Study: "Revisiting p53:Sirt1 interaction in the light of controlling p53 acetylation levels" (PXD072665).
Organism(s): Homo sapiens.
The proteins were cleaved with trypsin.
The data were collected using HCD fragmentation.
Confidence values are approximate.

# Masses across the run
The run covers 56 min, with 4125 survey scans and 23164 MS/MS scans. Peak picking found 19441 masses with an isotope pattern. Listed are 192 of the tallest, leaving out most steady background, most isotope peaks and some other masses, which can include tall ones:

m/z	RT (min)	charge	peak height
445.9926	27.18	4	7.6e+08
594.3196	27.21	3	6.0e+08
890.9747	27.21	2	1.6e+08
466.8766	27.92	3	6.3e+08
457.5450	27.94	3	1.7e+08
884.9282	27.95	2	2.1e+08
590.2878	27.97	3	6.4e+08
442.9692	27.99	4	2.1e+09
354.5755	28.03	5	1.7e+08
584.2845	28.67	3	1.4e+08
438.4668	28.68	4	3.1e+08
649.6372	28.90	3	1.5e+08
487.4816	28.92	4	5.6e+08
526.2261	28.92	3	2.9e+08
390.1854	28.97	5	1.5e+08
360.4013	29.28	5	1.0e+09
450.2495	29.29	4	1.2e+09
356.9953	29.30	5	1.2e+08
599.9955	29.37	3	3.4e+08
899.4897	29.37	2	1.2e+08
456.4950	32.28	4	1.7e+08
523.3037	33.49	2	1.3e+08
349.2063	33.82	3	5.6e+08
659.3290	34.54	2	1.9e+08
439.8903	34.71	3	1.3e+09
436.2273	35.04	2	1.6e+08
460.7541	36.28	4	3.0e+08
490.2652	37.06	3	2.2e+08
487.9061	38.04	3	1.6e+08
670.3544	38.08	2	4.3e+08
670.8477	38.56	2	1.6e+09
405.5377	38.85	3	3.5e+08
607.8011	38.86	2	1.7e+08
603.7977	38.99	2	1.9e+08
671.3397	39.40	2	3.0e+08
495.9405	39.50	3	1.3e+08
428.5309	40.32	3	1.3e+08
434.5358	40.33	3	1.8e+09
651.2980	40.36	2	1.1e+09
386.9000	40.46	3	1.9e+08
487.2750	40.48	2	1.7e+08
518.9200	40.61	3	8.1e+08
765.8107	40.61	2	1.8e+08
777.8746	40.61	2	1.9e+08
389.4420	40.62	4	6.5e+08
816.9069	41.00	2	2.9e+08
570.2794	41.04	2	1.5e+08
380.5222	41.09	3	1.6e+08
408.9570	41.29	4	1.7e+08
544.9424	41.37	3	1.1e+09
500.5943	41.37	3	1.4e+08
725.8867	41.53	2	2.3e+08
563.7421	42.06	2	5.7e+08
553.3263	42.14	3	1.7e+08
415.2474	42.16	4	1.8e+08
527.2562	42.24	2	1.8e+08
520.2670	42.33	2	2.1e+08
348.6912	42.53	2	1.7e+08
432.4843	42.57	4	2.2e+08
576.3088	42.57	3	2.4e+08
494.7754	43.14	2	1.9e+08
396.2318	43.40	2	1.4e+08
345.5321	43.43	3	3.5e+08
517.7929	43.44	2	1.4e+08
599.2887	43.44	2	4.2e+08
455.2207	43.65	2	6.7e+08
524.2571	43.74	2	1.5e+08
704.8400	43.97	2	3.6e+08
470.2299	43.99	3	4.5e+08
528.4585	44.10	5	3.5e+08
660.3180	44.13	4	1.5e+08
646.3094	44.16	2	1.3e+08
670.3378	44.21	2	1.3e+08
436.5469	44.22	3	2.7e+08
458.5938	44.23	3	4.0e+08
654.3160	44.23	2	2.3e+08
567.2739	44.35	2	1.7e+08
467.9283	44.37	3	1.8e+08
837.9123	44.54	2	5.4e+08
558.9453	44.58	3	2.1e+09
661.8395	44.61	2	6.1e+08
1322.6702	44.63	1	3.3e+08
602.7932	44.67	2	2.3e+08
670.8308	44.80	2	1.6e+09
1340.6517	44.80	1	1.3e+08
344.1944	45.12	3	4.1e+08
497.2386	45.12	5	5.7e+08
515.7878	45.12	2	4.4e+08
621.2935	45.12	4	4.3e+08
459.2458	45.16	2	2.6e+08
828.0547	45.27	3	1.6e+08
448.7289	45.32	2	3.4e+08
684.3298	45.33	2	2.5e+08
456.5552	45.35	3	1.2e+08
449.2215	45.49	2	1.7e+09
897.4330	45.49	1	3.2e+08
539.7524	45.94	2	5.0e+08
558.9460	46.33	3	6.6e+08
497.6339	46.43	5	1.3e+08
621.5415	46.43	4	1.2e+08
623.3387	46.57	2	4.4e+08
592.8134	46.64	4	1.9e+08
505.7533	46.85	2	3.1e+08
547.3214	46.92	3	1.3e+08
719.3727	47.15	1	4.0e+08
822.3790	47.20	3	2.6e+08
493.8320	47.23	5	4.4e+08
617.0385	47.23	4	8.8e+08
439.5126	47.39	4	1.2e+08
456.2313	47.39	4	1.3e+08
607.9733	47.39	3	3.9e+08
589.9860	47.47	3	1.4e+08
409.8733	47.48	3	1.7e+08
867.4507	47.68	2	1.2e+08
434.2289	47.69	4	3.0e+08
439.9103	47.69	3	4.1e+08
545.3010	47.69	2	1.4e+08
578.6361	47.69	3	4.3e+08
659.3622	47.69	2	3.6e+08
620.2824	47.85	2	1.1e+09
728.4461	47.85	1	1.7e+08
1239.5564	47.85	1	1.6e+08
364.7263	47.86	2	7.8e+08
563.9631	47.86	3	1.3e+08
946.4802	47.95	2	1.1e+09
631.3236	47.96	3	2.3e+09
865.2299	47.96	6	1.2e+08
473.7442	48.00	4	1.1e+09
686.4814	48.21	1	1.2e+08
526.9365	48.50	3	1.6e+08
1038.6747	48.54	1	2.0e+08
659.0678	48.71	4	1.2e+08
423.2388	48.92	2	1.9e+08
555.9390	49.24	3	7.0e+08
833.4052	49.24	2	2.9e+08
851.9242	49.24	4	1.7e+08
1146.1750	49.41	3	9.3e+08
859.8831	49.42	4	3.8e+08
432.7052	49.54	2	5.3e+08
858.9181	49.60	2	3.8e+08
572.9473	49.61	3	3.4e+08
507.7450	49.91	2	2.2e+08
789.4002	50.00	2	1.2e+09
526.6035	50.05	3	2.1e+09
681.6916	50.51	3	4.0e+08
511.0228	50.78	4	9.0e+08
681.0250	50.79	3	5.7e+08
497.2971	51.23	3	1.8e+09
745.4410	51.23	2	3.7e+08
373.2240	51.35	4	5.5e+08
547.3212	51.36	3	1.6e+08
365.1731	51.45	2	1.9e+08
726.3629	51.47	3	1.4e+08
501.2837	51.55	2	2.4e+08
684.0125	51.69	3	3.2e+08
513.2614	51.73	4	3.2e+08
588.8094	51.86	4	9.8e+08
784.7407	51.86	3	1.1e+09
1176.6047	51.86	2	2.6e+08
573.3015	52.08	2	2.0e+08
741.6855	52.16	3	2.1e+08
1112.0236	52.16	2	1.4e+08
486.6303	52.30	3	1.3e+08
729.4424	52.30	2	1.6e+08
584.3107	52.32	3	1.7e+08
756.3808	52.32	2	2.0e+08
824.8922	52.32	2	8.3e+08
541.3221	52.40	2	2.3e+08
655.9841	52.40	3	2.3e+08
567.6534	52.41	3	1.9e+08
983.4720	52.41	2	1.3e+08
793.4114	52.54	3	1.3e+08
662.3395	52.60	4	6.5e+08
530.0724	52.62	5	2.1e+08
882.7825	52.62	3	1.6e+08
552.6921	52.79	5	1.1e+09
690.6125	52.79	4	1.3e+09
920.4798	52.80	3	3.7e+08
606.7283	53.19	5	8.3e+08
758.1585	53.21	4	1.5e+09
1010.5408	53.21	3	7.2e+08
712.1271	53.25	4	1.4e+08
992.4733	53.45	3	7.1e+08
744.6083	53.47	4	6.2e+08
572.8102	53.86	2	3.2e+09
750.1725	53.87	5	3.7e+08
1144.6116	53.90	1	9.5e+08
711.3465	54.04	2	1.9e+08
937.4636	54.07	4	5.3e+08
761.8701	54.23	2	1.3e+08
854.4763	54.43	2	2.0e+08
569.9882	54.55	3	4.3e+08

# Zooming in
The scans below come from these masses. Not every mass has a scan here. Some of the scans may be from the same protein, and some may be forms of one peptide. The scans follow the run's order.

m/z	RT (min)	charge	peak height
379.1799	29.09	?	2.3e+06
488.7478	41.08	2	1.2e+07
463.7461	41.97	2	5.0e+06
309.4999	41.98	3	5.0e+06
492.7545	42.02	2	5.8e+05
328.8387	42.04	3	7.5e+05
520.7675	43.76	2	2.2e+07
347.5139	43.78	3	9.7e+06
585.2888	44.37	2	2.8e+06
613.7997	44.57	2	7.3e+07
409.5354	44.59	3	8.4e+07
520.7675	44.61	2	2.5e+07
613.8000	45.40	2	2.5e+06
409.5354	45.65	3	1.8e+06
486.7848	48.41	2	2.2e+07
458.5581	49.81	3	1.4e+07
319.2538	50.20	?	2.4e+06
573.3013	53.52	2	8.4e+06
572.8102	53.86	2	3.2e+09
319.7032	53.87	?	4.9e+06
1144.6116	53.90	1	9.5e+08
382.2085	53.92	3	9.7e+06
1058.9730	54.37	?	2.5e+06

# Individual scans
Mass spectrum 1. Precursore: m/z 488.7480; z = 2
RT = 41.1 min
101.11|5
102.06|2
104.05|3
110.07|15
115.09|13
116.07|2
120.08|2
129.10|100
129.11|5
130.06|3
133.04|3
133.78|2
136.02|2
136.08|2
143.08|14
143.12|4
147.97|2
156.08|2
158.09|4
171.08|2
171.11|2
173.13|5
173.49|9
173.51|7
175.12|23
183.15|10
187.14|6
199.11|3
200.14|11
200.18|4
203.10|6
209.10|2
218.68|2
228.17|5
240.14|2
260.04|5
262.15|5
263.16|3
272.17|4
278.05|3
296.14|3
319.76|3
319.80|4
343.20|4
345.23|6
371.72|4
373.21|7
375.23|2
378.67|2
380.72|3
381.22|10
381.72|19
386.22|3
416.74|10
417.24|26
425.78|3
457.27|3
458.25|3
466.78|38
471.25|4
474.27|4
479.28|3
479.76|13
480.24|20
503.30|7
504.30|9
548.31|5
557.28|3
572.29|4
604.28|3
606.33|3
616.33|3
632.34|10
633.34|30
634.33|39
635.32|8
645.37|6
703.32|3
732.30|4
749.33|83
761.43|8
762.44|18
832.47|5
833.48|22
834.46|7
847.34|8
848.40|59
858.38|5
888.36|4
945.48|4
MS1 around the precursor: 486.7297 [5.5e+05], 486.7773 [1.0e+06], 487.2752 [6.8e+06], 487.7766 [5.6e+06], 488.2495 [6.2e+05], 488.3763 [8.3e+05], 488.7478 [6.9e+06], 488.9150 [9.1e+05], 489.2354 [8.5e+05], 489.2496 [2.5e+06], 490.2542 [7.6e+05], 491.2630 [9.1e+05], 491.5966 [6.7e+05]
Interpreted peaks: y1 = 175.12, y3 = 345.23, y4 = 474.27, y6 = 749.33, y7 = 848.40, b2 = 228.17, b3 = 343.20, b6 = 703.32, y1-NH3 = 158.09, y6-NH3 = 732.30, a1 = 101.11, a2 = 200.18, precursor-NH3++ = 480.24, E immonium = 102.06, R immonium = 129.11, C(cam) immonium = 133.04
Match: KVDC[Carbamidomethyl]EAVR
Estimated probability: 99%
From: NAD-dependent protein deacetylase sirtuin-1 (SIRT1, Q96EB6)

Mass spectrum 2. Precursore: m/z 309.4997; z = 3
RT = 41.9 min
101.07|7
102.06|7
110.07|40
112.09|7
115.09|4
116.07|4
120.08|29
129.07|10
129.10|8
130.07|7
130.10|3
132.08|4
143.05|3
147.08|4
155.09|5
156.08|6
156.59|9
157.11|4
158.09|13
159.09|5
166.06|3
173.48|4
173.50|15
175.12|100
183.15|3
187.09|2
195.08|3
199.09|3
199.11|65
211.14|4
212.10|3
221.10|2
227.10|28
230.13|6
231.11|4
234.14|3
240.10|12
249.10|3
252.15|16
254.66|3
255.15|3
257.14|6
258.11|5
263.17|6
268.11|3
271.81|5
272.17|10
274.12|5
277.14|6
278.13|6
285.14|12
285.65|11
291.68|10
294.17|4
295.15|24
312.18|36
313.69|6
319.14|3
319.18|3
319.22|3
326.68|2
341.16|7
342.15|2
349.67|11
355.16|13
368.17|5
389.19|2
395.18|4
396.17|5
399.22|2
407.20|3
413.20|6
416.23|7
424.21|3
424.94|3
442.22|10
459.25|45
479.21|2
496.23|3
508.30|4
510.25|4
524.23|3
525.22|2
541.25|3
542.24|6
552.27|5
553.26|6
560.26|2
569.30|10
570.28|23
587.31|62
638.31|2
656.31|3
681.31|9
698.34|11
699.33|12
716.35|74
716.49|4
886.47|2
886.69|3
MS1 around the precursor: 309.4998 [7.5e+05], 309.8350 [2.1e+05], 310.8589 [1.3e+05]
Interpreted peaks: y1 = 175.12, y2 = 312.18, y2++ = 156.59, y3 = 459.25, y3++ = 230.13, y4 = 587.31, y5 = 716.35, y6++ = 407.20, y6+++ = 271.81, b2 = 211.14, y1-H2O = 157.11, y1-NH3 = 158.09, y2-H2O = 294.17, y2-NH3 = 295.15, y3-NH3 = 442.22, y4-H2O = 569.30, y4-NH3 = 570.28, y4-NH3++ = 285.65, y5-H2O = 698.34, y5-NH3 = 699.33, y5-H2O++ = 349.67, b6-NH3++ = 368.17, a2 = 183.15, internal PE-CO = 199.11, internal PE = 227.10, internal EQ-H2O = 240.10, internal FH-CO = 257.14, internal EQ = 258.11, internal FH = 285.14, internal PEQ = 355.16, internal QFH = 413.20, internal EQFH = 542.24, Q immonium = 101.07, E immonium = 102.06, H immonium = 110.07, R-NH3 immonium = 112.09, F immonium = 120.08
Match: LPEQFHR
Estimated probability: 99%
From: NAD-dependent protein deacetylase sirtuin-1 (SIRT1, Q96EB6)

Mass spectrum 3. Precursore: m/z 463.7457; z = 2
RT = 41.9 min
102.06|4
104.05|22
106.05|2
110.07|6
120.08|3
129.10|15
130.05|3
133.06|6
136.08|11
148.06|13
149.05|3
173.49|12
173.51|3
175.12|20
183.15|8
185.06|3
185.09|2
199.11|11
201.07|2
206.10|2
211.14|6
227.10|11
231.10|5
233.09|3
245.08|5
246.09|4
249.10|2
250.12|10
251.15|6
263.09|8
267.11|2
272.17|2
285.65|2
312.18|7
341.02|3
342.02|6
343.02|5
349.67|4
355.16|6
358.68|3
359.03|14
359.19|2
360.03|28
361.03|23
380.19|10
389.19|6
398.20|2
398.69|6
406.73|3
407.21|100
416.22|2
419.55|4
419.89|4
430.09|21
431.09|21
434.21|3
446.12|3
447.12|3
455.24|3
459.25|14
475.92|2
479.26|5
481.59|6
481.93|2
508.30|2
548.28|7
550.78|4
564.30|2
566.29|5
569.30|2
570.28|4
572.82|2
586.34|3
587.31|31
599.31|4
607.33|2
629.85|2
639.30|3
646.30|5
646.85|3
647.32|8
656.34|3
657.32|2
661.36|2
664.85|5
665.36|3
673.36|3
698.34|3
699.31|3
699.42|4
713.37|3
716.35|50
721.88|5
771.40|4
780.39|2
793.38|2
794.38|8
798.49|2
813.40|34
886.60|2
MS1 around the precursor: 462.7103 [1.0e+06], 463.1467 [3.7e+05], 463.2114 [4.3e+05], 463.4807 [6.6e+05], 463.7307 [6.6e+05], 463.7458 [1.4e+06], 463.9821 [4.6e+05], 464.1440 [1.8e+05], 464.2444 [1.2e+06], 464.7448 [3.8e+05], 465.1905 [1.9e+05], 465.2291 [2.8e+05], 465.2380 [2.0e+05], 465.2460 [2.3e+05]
Same neutral mass as scan 2, at another charge and at about the same time. The peaks in common include that scan's b2, y1, y2, y3, y4, y5 and y6++.
Interpreted peaks: y1 = 175.12, y2 = 312.18, y3 = 459.25, y4 = 587.31, y5 = 716.35, y5++ = 358.68, y6 = 813.40, y6++ = 407.21, b2 = 211.14, y4-NH3 = 570.28, y4-NH3++ = 285.65, y5-H2O = 698.34, y5-H2O++ = 349.67, y6-H2O++ = 398.20, y6-NH3++ = 398.69, a2 = 183.15, precursor-NH3++ = 455.24, internal PE-CO = 199.11, internal PE = 227.10, internal PEQ = 355.16, E immonium = 102.06, H immonium = 110.07, F immonium = 120.08
Match: LPEQFHR
Estimated probability: 99%
From: NAD-dependent protein deacetylase sirtuin-1 (SIRT1, Q96EB6)

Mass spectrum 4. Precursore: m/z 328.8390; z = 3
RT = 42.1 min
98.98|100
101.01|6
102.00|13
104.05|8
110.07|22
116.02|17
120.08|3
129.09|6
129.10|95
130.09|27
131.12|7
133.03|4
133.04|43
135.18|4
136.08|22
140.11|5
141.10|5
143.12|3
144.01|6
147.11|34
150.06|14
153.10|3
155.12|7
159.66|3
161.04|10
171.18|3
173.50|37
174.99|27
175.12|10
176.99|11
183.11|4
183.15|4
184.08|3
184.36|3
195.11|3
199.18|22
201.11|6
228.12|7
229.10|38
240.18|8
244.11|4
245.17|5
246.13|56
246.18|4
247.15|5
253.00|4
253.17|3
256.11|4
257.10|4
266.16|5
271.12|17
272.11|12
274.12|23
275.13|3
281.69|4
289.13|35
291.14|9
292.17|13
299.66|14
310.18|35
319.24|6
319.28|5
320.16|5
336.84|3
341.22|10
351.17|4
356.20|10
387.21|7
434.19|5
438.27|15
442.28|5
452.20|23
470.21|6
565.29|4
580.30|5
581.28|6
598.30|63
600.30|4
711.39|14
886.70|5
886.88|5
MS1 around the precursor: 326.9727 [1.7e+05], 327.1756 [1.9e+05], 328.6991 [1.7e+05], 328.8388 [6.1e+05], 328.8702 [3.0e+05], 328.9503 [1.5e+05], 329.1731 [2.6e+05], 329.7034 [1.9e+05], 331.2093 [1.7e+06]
Interpreted peaks: y1 = 147.11, y2 = 310.18, y3 = 438.27, y4 = 598.30, y4++ = 299.66, y5 = 711.39, y5++ = 356.20, b2 = 274.12, b3 = 387.21, y1-H2O = 129.10, y1-NH3 = 130.09, y2-H2O = 292.17, y4-H2O = 580.30, y4-NH3 = 581.28, y4-NH3++ = 291.14, b2-H2O = 256.11, a1 = 133.04, a2 = 246.13, internal C[Carbamidomethyl]KY = 452.20, internal IC[Carbamidomethyl]KY = 565.29, Y immonium = 136.08
Match: C[Carbamidomethyl]LIC[Carbamidomethyl]KYK
Estimated probability: 99%
From: NAD-dependent protein deacetylase sirtuin-1 (SIRT1, Q96EB6)

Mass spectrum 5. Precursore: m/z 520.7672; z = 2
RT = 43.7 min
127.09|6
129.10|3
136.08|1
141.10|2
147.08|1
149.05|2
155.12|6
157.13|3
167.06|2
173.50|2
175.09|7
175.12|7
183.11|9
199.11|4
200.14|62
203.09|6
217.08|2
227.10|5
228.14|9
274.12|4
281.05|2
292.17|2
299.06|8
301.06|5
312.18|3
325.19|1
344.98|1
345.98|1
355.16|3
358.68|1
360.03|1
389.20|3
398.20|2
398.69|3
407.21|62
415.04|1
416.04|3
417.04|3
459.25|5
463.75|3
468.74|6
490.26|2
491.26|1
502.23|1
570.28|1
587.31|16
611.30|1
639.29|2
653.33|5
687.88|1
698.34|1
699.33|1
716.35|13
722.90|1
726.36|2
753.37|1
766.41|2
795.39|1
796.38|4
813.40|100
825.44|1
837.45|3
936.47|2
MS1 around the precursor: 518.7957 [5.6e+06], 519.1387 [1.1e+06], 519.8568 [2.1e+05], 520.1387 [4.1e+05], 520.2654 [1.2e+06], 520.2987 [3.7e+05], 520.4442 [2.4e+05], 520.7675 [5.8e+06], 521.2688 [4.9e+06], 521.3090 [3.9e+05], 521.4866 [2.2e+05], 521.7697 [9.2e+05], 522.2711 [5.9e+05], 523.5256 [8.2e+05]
Against scan 2, the neutral mass is about 114.04 Da heavier. Recurring here: scan 2's y1, y2, y3, y4, y5 and y6++. Moved by the same mass: that scan's b2 to 325.19 (b3 here).
Interpreted peaks: y1 = 175.12, y2 = 312.18, y3 = 459.25, y4 = 587.31, y5 = 716.35, y5++ = 358.68, y6 = 813.40, y6++ = 407.21, y7++ = 463.75, b2 = 228.14, b3 = 325.19, y4-NH3 = 570.28, y5-H2O = 698.34, y6-H2O = 795.39, y6-NH3 = 796.38, y6-H2O++ = 398.20, y6-NH3++ = 398.69, a2 = 200.14, internal PE-CO = 199.11, internal PE = 227.10, internal PEQ = 355.16, internal PEQF = 502.23, internal PEQFH = 639.29
Match: NLPEQFHR
Estimated probability: 99%
From: NAD-dependent protein deacetylase sirtuin-1 (SIRT1, Q96EB6)

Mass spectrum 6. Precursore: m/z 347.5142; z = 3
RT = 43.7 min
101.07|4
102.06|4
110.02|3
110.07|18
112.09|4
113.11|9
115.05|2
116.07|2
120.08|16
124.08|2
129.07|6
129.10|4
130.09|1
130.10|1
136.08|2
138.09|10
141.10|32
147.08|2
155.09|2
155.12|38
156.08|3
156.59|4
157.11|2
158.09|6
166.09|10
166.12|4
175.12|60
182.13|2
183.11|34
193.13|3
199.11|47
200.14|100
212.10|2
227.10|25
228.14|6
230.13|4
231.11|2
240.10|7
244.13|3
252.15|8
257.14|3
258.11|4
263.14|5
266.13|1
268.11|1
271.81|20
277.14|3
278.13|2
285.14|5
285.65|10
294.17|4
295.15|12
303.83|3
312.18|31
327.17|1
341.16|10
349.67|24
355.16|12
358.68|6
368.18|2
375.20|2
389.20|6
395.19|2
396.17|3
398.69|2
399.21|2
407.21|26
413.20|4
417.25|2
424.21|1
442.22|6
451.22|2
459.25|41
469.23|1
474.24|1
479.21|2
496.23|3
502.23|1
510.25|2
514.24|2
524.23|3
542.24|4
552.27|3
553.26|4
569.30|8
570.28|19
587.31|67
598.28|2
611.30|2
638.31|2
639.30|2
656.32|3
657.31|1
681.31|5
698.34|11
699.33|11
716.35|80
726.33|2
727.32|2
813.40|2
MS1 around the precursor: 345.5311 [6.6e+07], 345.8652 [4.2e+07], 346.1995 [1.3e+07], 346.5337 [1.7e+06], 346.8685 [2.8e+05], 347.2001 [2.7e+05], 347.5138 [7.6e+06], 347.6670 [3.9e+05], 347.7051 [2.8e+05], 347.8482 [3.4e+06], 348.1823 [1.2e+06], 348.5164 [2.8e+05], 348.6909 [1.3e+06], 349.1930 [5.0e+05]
Same neutral mass as scan 5, at another charge and at about the same time. Recurring here: scan 5's y1, y2, y3, y4, y5, y5++, y6 and y6++.
Interpreted peaks: y1 = 175.12, y2 = 312.18, y2++ = 156.59, y3 = 459.25, y3++ = 230.13, y4 = 587.31, y5 = 716.35, y5++ = 358.68, y6 = 813.40, y6++ = 407.21, y6+++ = 271.81, b2 = 228.14, y1-H2O = 157.11, y1-NH3 = 158.09, y2-H2O = 294.17, y2-NH3 = 295.15, y3-NH3 = 442.22, y4-H2O = 569.30, y4-NH3 = 570.28, y4-NH3++ = 285.65, y5-H2O = 698.34, y5-NH3 = 699.33, y5-H2O++ = 349.67, y6-NH3++ = 398.69, a2 = 200.14, internal PE-CO = 199.11, internal PE = 227.10, internal EQ-H2O = 240.10, internal FH-CO = 257.14, internal EQ = 258.11, internal FH = 285.14, internal PEQ = 355.16, internal QFH = 413.20, internal PEQF = 502.23, internal EQFH = 542.24, Q immonium = 101.07, E immonium = 102.06, H immonium = 110.07, R-NH3 immonium = 112.09, F immonium = 120.08
Match: NLPEQFHR
Estimated probability: 99%
From: NAD-dependent protein deacetylase sirtuin-1 (SIRT1, Q96EB6)

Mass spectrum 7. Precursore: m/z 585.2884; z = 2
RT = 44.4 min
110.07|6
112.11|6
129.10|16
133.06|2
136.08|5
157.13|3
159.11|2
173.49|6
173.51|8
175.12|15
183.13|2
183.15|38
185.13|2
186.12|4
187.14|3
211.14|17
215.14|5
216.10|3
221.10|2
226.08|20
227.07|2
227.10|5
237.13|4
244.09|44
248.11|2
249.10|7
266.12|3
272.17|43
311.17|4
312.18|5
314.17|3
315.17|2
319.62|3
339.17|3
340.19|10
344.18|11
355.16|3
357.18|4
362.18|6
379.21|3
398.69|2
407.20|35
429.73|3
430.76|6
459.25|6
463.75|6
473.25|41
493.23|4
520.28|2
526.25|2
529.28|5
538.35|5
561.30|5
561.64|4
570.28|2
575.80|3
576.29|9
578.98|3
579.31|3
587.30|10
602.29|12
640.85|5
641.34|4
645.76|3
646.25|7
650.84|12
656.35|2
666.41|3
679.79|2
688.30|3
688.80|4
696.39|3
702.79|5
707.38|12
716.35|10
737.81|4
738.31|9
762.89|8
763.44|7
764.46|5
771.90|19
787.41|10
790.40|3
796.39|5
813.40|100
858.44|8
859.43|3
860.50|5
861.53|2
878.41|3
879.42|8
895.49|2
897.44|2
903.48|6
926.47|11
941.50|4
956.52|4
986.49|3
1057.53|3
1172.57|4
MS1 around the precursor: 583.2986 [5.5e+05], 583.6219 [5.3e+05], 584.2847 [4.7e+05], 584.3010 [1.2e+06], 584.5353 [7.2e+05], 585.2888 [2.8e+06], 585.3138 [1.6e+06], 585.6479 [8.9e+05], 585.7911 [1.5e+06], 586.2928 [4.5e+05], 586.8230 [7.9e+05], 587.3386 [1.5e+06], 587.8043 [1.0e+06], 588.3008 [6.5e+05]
Compared with scan 6, this peptide measures about 129.04 Da heavier. Recurring here: that scan's y1, y2, y3, y4, y5, y6 and y6++. Shifted by that mass: that scan's b2 to 357.18 (b3 here).
Interpreted peaks: y1 = 175.12, y2 = 312.18, y3 = 459.25, y4 = 587.30, y5 = 716.35, y6 = 813.40, y6++ = 407.20, y7++ = 463.75, b2 = 244.09, b3 = 357.18, y4-NH3 = 570.28, y6-NH3++ = 398.69, b2-H2O = 226.08, b2-NH3 = 227.07, b3-H2O = 339.17, a2 = 216.10, precursor-H2O++ = 576.29, internal LPE = 340.19, internal PEQ = 355.16, H immonium = 110.07
Match: ENLPEQFHR
Estimated probability: 99%
From: NAD-dependent protein deacetylase sirtuin-1 (SIRT1, Q96EB6)

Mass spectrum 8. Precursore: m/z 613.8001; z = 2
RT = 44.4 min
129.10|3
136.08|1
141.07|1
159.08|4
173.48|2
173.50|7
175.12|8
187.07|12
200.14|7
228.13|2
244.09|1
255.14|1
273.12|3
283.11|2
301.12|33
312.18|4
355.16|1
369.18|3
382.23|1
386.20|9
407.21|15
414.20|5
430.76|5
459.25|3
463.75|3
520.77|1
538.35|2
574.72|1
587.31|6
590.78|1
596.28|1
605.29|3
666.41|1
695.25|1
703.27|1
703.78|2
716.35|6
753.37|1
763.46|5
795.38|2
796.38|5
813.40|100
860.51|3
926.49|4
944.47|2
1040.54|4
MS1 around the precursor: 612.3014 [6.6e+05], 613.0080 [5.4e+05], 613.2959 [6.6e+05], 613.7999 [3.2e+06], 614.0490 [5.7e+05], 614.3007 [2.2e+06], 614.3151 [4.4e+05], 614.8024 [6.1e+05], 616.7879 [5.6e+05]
Compared with scan 7, this peptide measures about 57.02 Da heavier. The peaks in common include that scan's y1, y2, y3, y4, y5, y6, y6++ and y7++. Shifted by that mass: that scan's b2 to 301.12 (b3 here), b3 to 414.20 (b4 here).
Interpreted peaks: y1 = 175.12, y2 = 312.18, y3 = 459.25, y4 = 587.31, y5 = 716.35, y6 = 813.40, y6++ = 407.21, y7 = 926.49, y7++ = 463.75, y8 = 1040.54, y8++ = 520.77, b2 = 187.07, b3 = 301.12, b4 = 414.20, y6-NH3 = 796.38, b3-H2O = 283.11, a2 = 159.08, a3 = 273.12, a4 = 386.20, precursor-NH3++ = 605.29, internal NL-CO = 200.14, internal NL = 228.13, internal EN = 244.09, internal PEQ = 355.16
Match: GENLPEQFHR
Estimated probability: 99%
From: NAD-dependent protein deacetylase sirtuin-1 (SIRT1, Q96EB6)

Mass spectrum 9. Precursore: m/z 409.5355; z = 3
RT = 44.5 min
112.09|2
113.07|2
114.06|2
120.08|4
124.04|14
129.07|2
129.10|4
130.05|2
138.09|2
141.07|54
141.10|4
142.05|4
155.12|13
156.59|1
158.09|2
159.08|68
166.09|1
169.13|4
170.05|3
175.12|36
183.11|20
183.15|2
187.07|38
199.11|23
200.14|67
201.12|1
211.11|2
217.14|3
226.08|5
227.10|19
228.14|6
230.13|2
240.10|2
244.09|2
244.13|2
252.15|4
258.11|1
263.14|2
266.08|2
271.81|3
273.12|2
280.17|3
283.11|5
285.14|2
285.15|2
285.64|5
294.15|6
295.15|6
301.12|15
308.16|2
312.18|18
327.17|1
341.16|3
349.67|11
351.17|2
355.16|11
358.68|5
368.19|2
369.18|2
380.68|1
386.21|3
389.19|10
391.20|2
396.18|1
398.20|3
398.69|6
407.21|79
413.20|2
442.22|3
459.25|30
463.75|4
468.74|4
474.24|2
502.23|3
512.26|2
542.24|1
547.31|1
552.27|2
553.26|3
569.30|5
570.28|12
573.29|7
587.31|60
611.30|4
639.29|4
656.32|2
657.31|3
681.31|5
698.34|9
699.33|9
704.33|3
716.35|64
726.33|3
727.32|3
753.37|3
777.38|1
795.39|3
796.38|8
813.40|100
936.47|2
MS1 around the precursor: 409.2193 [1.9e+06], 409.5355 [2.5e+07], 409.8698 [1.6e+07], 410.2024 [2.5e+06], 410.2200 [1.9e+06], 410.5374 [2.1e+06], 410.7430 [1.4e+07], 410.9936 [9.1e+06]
The same neutral mass as scan 8, in a different charge state and at about the same time. The peaks in common include that scan's y1, y2, y3, y4, y5, y6, y6++ and y7++.
Interpreted peaks: y1 = 175.12, y2 = 312.18, y2++ = 156.59, y3 = 459.25, y3++ = 230.13, y4 = 587.31, y5 = 716.35, y5++ = 358.68, y6 = 813.40, y6++ = 407.21, y7++ = 463.75, b2 = 187.07, b3 = 301.12, y1-NH3 = 158.09, y2-NH3 = 295.15, y3-NH3 = 442.22, y4-H2O = 569.30, y4-NH3 = 570.28, y4-NH3++ = 285.64, y5-H2O = 698.34, y5-NH3 = 699.33, y5-H2O++ = 349.67, y6-H2O = 795.39, y6-NH3 = 796.38, y6-H2O++ = 398.20, y6-NH3++ = 398.69, y8-NH3++ = 512.26, b3-H2O = 283.11, a2 = 159.08, a3 = 273.12, internal PE-CO = 199.11, internal NL-CO = 200.14, internal EN-H2O = 226.08, internal PE = 227.10, internal NL = 228.14, internal EQ-H2O = 240.10, internal EN = 244.09, internal EQ = 258.11, internal FH = 285.14, internal PEQ = 355.16, internal PEQF = 502.23, internal EQFH = 542.24, internal PEQFH = 639.29, R-NH3 immonium = 112.09, F immonium = 120.08
Match: GENLPEQFHR
Estimated probability: 99%
From: NAD-dependent protein deacetylase sirtuin-1 (SIRT1, Q96EB6)

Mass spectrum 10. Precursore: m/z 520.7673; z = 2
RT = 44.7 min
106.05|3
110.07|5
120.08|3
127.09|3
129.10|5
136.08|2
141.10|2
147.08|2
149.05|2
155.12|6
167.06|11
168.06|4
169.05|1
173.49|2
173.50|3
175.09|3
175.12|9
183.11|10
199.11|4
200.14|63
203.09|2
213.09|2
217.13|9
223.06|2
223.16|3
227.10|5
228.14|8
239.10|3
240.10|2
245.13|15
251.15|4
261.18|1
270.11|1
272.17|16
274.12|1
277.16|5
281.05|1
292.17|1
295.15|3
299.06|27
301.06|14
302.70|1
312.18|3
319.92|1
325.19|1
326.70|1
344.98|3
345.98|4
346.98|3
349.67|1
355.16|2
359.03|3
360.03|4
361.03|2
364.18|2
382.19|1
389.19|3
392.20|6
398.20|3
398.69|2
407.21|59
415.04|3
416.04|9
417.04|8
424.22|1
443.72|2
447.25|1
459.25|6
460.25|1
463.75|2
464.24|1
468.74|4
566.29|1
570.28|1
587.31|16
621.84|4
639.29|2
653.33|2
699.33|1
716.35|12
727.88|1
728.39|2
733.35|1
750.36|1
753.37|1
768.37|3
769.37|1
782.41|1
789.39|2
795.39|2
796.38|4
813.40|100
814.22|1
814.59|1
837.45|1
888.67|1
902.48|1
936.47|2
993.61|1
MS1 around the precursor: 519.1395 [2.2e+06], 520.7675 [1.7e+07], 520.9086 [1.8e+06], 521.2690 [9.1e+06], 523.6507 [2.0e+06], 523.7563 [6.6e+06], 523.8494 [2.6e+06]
The same precursor as scan 5. Recurring here: that scan's y1, y2, y3, y4, y5, y6, y6++ and y7++.
Interpreted peaks: y1 = 175.12, y2 = 312.18, y3 = 459.25, y4 = 587.31, y5 = 716.35, y6 = 813.40, y6++ = 407.21, y7++ = 463.75, b2 = 228.14, b3 = 325.19, y4-NH3 = 570.28, y5-NH3 = 699.33, y5-H2O++ = 349.67, y6-H2O = 795.39, y6-NH3 = 796.38, y6-H2O++ = 398.20, y6-NH3++ = 398.69, a2 = 200.14, internal PE-CO = 199.11, internal PE = 227.10, internal PEQ = 355.16, internal PEQFH = 639.29, H immonium = 110.07, F immonium = 120.08
Match: NLPEQFHR
Estimated probability: 99%
From: NAD-dependent protein deacetylase sirtuin-1 (SIRT1, Q96EB6)

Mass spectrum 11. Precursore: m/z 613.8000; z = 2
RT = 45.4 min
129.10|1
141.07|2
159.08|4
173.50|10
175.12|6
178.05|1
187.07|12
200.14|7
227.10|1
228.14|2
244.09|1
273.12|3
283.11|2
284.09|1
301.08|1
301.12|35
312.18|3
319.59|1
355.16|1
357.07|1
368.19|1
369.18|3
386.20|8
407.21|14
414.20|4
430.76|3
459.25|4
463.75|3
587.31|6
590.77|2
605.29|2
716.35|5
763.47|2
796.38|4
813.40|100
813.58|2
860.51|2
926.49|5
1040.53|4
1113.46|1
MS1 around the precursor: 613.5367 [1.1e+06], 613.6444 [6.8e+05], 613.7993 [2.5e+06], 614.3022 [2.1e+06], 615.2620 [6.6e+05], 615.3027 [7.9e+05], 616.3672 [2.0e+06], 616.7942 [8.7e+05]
The same precursor as scan 8. Recurring here: that scan's y3, y4, y5, y6, y6++, y7, y7++ and y8.
Interpreted peaks: y1 = 175.12, y2 = 312.18, y3 = 459.25, y4 = 587.31, y5 = 716.35, y6 = 813.40, y6++ = 407.21, y7 = 926.49, y7++ = 463.75, y8 = 1040.53, b2 = 187.07, b3 = 301.12, b4 = 414.20, y6-NH3 = 796.38, b3-H2O = 283.11, b3-NH3 = 284.09, a2 = 159.08, a3 = 273.12, a4 = 386.20, precursor-NH3++ = 605.29, internal NL-CO = 200.14, internal PE = 227.10, internal NL = 228.14, internal EN = 244.09, internal PEQ = 355.16
Match: GENLPEQFHR
Estimated probability: 99%
From: NAD-dependent protein deacetylase sirtuin-1 (SIRT1, Q96EB6)

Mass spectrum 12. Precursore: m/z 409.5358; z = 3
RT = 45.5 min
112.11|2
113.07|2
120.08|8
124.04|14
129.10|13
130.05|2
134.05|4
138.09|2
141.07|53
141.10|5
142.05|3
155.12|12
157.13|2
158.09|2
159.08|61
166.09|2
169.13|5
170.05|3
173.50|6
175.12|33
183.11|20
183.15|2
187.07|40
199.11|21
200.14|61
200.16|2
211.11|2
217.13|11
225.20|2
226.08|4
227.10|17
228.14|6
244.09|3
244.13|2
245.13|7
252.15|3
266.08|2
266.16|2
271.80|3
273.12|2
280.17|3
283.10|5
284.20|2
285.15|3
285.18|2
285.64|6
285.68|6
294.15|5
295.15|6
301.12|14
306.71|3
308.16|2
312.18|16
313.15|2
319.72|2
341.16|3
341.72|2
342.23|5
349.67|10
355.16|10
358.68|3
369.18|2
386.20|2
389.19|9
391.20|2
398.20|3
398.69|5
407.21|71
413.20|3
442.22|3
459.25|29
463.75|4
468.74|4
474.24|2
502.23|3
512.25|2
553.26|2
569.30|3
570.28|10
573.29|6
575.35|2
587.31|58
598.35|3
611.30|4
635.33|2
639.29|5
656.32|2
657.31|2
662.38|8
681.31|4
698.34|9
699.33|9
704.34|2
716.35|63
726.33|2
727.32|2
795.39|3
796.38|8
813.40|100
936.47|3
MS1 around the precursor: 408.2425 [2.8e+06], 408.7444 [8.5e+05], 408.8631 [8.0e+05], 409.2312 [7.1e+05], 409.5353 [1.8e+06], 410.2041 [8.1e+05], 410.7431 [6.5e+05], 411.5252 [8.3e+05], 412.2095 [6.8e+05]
Same neutral mass as scan 8, in a different charge state. Shared peaks include that scan's y1, y2, y3, y4, y5, y6, y6++ and y7++.
Interpreted peaks: y1 = 175.12, y2 = 312.18, y3 = 459.25, y4 = 587.31, y5 = 716.35, y5++ = 358.68, y6 = 813.40, y6++ = 407.21, y7++ = 463.75, b2 = 187.07, b3 = 301.12, y1-NH3 = 158.09, y2-NH3 = 295.15, y3-NH3 = 442.22, y4-H2O = 569.30, y4-NH3 = 570.28, y4-NH3++ = 285.64, y5-H2O = 698.34, y5-NH3 = 699.33, y5-H2O++ = 349.67, y6-H2O = 795.39, y6-NH3 = 796.38, y6-H2O++ = 398.20, y6-NH3++ = 398.69, y8-NH3++ = 512.25, b3-H2O = 283.10, a2 = 159.08, a3 = 273.12, internal PE-CO = 199.11, internal NL-CO = 200.14, internal EN-H2O = 226.08, internal PE = 227.10, internal NL = 228.14, internal EN = 244.09, internal PEQ = 355.16, internal PEQF = 502.23, internal PEQFH = 639.29, F immonium = 120.08
Match: GENLPEQFHR
Estimated probability: 99%
From: NAD-dependent protein deacetylase sirtuin-1 (SIRT1, Q96EB6)

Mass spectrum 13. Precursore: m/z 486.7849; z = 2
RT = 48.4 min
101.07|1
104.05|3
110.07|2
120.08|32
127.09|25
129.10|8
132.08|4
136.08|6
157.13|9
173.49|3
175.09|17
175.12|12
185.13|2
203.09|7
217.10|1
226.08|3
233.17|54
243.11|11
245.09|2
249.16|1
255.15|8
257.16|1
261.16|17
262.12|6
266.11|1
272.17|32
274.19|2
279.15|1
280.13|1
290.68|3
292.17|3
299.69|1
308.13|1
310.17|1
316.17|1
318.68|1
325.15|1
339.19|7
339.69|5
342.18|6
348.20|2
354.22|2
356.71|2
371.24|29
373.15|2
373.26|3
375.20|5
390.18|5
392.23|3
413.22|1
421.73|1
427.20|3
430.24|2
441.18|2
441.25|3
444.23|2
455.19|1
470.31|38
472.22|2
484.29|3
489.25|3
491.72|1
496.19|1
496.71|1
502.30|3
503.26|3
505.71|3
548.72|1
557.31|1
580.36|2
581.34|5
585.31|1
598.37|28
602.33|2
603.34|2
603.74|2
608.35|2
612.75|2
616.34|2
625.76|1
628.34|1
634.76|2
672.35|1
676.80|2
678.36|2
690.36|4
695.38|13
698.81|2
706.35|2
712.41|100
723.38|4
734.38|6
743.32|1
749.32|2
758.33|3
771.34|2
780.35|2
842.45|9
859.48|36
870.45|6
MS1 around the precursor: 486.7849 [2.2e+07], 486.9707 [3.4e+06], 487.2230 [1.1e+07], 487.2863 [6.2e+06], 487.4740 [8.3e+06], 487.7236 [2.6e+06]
Interpreted peaks: y1 = 175.12, y2 = 272.17, y3 = 371.24, y4 = 470.31, y5 = 598.37, y5++ = 299.69, y6 = 712.41, y6++ = 356.71, y7 = 859.48, y7++ = 430.24, b2 = 261.16, b3 = 375.20, b4 = 503.26, b5 = 602.33, y2-NH3 = 255.15, y3-NH3 = 354.22, y5-NH3 = 581.34, y6-NH3 = 695.38, y6-NH3++ = 348.20, y7-NH3 = 842.45, y7-NH3++ = 421.73, b5-NH3 = 585.31, a2 = 233.17, internal NQ = 243.11, internal FN = 262.12, internal NQV = 342.18, internal FNQ = 390.18, internal NQVV = 441.25, internal FNQV = 489.25, Q immonium = 101.07, F immonium = 120.08
Match: IFNQVVPR
Estimated probability: 99%
From: NAD-dependent protein deacetylase sirtuin-1 (SIRT1, Q96EB6)

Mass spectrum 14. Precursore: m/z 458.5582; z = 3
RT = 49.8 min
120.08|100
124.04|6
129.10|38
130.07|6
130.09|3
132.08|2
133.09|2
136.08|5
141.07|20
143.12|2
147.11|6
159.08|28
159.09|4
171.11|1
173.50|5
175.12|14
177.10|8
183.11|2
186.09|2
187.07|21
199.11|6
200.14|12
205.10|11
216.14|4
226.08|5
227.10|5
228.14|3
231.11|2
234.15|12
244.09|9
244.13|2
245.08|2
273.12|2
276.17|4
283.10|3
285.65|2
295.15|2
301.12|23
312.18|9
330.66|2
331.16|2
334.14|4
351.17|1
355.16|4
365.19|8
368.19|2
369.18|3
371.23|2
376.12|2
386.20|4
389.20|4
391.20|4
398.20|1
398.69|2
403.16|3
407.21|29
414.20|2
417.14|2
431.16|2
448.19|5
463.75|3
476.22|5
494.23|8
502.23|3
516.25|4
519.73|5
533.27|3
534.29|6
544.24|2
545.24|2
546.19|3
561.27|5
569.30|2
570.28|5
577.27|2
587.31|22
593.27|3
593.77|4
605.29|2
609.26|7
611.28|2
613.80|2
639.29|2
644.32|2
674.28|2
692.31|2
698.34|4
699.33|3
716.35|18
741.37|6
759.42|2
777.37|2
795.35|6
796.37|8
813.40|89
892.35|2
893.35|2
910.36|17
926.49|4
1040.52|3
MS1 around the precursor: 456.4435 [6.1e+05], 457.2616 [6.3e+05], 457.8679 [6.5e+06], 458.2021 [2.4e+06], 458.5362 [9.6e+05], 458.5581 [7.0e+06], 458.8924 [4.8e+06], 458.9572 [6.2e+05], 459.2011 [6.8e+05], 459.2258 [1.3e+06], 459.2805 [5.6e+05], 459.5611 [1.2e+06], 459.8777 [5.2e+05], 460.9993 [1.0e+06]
Compared with scan 8, this peptide measures about 147.07 Da heavier. The peaks in common include that scan's y1, y2, y4, y5, y6, y6++, y7 and y7++. Moved by the same mass: that scan's b2 to 334.14 (b3 here), b3 to 448.19 (b4 here), b4 to 561.27 (b5 here).
Interpreted peaks: y1 = 175.12, y2 = 312.18, y4 = 587.31, y5 = 716.35, y6 = 813.40, y6++ = 407.21, y7 = 926.49, y7++ = 463.75, y10++ = 613.80, b2 = 205.10, b3 = 334.14, b4 = 448.19, b5 = 561.27, y2-NH3 = 295.15, y4-H2O = 569.30, y4-NH3 = 570.28, y4-NH3++ = 285.65, y5-H2O = 698.34, y5-NH3 = 699.33, y6-H2O++ = 398.20, y6-NH3++ = 398.69, y10-NH3++ = 605.29, b4-NH3 = 431.16, b5-NH3 = 544.24, a2 = 177.10, a5 = 533.27, internal GE-CO = 159.08, internal GE = 187.07, internal PE-CO = 199.11, internal NL-CO = 200.14, internal EN-H2O = 226.08, internal PE = 227.10, internal NL = 228.14, internal EN = 244.09, internal GEN-H2O = 283.10, internal GEN = 301.12, internal PEQ = 355.16, internal GENL = 414.20, internal PEQF = 502.23, internal PEQFH = 639.29, F immonium = 120.08
Match: FGENLPEQFHR
Estimated probability: 99%
From: NAD-dependent protein deacetylase sirtuin-1 (SIRT1, Q96EB6)

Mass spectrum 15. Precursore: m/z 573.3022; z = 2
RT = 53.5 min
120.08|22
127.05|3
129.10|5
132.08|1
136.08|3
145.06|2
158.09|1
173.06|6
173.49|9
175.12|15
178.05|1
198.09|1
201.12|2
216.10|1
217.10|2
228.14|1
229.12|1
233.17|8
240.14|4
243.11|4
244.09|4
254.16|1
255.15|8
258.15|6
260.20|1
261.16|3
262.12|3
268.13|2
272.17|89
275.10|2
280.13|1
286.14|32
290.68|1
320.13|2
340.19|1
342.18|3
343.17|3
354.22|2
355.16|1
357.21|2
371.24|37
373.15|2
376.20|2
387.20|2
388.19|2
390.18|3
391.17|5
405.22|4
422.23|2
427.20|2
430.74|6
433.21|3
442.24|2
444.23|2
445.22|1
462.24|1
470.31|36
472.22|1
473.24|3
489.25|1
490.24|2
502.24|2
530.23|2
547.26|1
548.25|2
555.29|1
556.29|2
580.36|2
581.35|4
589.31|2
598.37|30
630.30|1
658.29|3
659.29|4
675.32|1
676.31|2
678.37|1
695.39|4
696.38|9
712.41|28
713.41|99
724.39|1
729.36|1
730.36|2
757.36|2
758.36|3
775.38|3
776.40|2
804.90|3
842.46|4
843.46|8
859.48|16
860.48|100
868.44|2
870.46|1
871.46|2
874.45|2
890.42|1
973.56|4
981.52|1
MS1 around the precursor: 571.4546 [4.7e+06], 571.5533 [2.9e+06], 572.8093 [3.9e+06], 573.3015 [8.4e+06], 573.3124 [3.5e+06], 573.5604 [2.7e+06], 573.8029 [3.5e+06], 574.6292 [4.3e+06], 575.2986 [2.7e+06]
Relative to scan 13, this peptide measures about 173.03 Da heavier. Recurring here: that scan's y1, y2, y3, y4 and y5.
Interpreted peaks: y1 = 175.12, y2 = 272.17, y3 = 371.24, y4 = 470.31, y5 = 598.37, y6 = 713.41, y7 = 860.48, y7++ = 430.74, y8 = 973.56, b2 = 173.06, b3 = 286.14, b4 = 433.21, y1-NH3 = 158.09, y2-H2O = 254.16, y2-NH3 = 255.15, y3-NH3 = 354.22, y5-NH3 = 581.35, y7-NH3++ = 422.23, b3-H2O = 268.13, b5-H2O = 530.23, b6-H2O = 658.29, b7-H2O = 757.36, a2 = 145.06, a3 = 258.15, a4 = 405.22, internal DI-CO = 201.12, internal N[Deamidated]Q-CO = 216.10, internal QV = 228.14, internal DI = 229.12, internal IF-CO = 233.17, internal N[Deamidated]Q = 244.09, internal IF = 261.16, F immonium = 120.08
Match: GDIFN[Deamidated]QVVPR
Estimated probability: 99%
From: NAD-dependent protein deacetylase sirtuin-1 (SIRT1, Q96EB6)

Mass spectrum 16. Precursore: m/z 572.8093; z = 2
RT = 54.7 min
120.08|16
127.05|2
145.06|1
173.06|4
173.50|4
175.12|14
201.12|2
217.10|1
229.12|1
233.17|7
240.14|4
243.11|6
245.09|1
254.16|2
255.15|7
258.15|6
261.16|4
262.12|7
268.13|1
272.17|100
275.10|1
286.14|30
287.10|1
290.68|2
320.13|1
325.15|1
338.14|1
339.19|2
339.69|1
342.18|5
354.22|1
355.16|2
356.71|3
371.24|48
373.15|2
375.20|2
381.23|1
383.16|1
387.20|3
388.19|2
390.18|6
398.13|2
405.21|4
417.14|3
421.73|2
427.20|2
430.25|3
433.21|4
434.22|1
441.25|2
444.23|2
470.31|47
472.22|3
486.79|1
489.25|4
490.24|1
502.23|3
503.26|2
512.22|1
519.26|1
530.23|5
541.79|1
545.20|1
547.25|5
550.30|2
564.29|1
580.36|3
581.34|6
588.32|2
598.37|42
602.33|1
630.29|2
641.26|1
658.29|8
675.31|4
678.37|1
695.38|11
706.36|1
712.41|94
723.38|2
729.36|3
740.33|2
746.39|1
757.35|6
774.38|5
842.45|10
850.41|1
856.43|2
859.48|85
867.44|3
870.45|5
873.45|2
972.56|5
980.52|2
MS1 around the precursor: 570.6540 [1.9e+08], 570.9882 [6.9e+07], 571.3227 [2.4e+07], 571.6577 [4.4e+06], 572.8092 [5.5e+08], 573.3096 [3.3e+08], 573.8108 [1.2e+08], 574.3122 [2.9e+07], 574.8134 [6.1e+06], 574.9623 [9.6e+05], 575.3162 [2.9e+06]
Compared with scan 15, this peptide measures about 0.99 Da lighter. Shared peaks include scan 15's b2, b3, b4, y1, y2, y3, y4 and y5. Shifted by that mass, divided by the ion's charge: that scan's y6 to 712.41, y7 to 859.48, y7++ to 430.25, y8 to 972.56.
Interpreted peaks: y1 = 175.12, y2 = 272.17, y3 = 371.24, y4 = 470.31, y5 = 598.37, y6 = 712.41, y6++ = 356.71, y7 = 859.48, y7++ = 430.25, y8 = 972.56, y8++ = 486.79, b2 = 173.06, b3 = 286.14, b4 = 433.21, b5 = 547.25, b6 = 675.31, b7 = 774.38, b8 = 873.45, y2-H2O = 254.16, y2-NH3 = 255.15, y3-NH3 = 354.22, y5-NH3 = 581.34, y6-NH3 = 695.38, y7-NH3 = 842.45, y7-NH3++ = 421.73, b3-H2O = 268.13, b5-NH3 = 530.23, b6-NH3 = 658.29, b7-NH3 = 757.35, b8-NH3 = 856.43, a2 = 145.06, a3 = 258.15, a4 = 405.21, a5 = 519.26, a7 = 746.39, precursor-NH3++ = 564.29, internal DI-CO = 201.12, internal DI = 229.12, internal IF-CO = 233.17, internal NQ = 243.11, internal IF = 261.16, internal FN = 262.12, internal NQV = 342.18, internal IFN = 375.20, internal FNQ = 390.18, internal NQVV = 441.25, internal FNQV = 489.25, F immonium = 120.08
Match: GDIFNQVVPR
Estimated probability: 99%
From: NAD-dependent protein deacetylase sirtuin-1 (SIRT1, Q96EB6)

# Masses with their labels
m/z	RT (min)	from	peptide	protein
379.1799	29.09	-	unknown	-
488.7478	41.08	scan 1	KVDC[Carbamidomethyl]EAVR	SIRT1
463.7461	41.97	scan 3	LPEQFHR	SIRT1
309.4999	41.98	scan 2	LPEQFHR	SIRT1
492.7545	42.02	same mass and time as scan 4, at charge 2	C[Carbamidomethyl]LIC[Carbamidomethyl]KYK	SIRT1
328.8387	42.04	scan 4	C[Carbamidomethyl]LIC[Carbamidomethyl]KYK	SIRT1
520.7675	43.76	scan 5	NLPEQFHR	SIRT1
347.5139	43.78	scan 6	NLPEQFHR	SIRT1
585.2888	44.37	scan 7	ENLPEQFHR	SIRT1
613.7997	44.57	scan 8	GENLPEQFHR	SIRT1
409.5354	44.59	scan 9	GENLPEQFHR	SIRT1
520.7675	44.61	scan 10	NLPEQFHR	SIRT1
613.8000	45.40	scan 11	GENLPEQFHR	SIRT1
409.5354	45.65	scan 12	GENLPEQFHR	SIRT1
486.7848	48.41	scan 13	IFNQVVPR	SIRT1
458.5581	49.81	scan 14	FGENLPEQFHR	SIRT1
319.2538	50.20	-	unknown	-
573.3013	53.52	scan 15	GDIFN[Deamidated]QVVPR	SIRT1
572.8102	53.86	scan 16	GDIFNQVVPR	SIRT1
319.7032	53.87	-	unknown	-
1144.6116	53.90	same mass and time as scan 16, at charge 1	GDIFNQVVPR	SIRT1
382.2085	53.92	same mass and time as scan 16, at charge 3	GDIFNQVVPR	SIRT1
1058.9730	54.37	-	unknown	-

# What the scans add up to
- Scans 1, 2, 3, 4, 5, 6, 7, 8, 9, 10, 11, 12, 13, 14, 15 and 16: 9 peptides of NAD-dependent protein deacetylase sirtuin-1 (SIRT1, Q96EB6). These scans cover residues 371-394 and 414-424 of its 747 residues.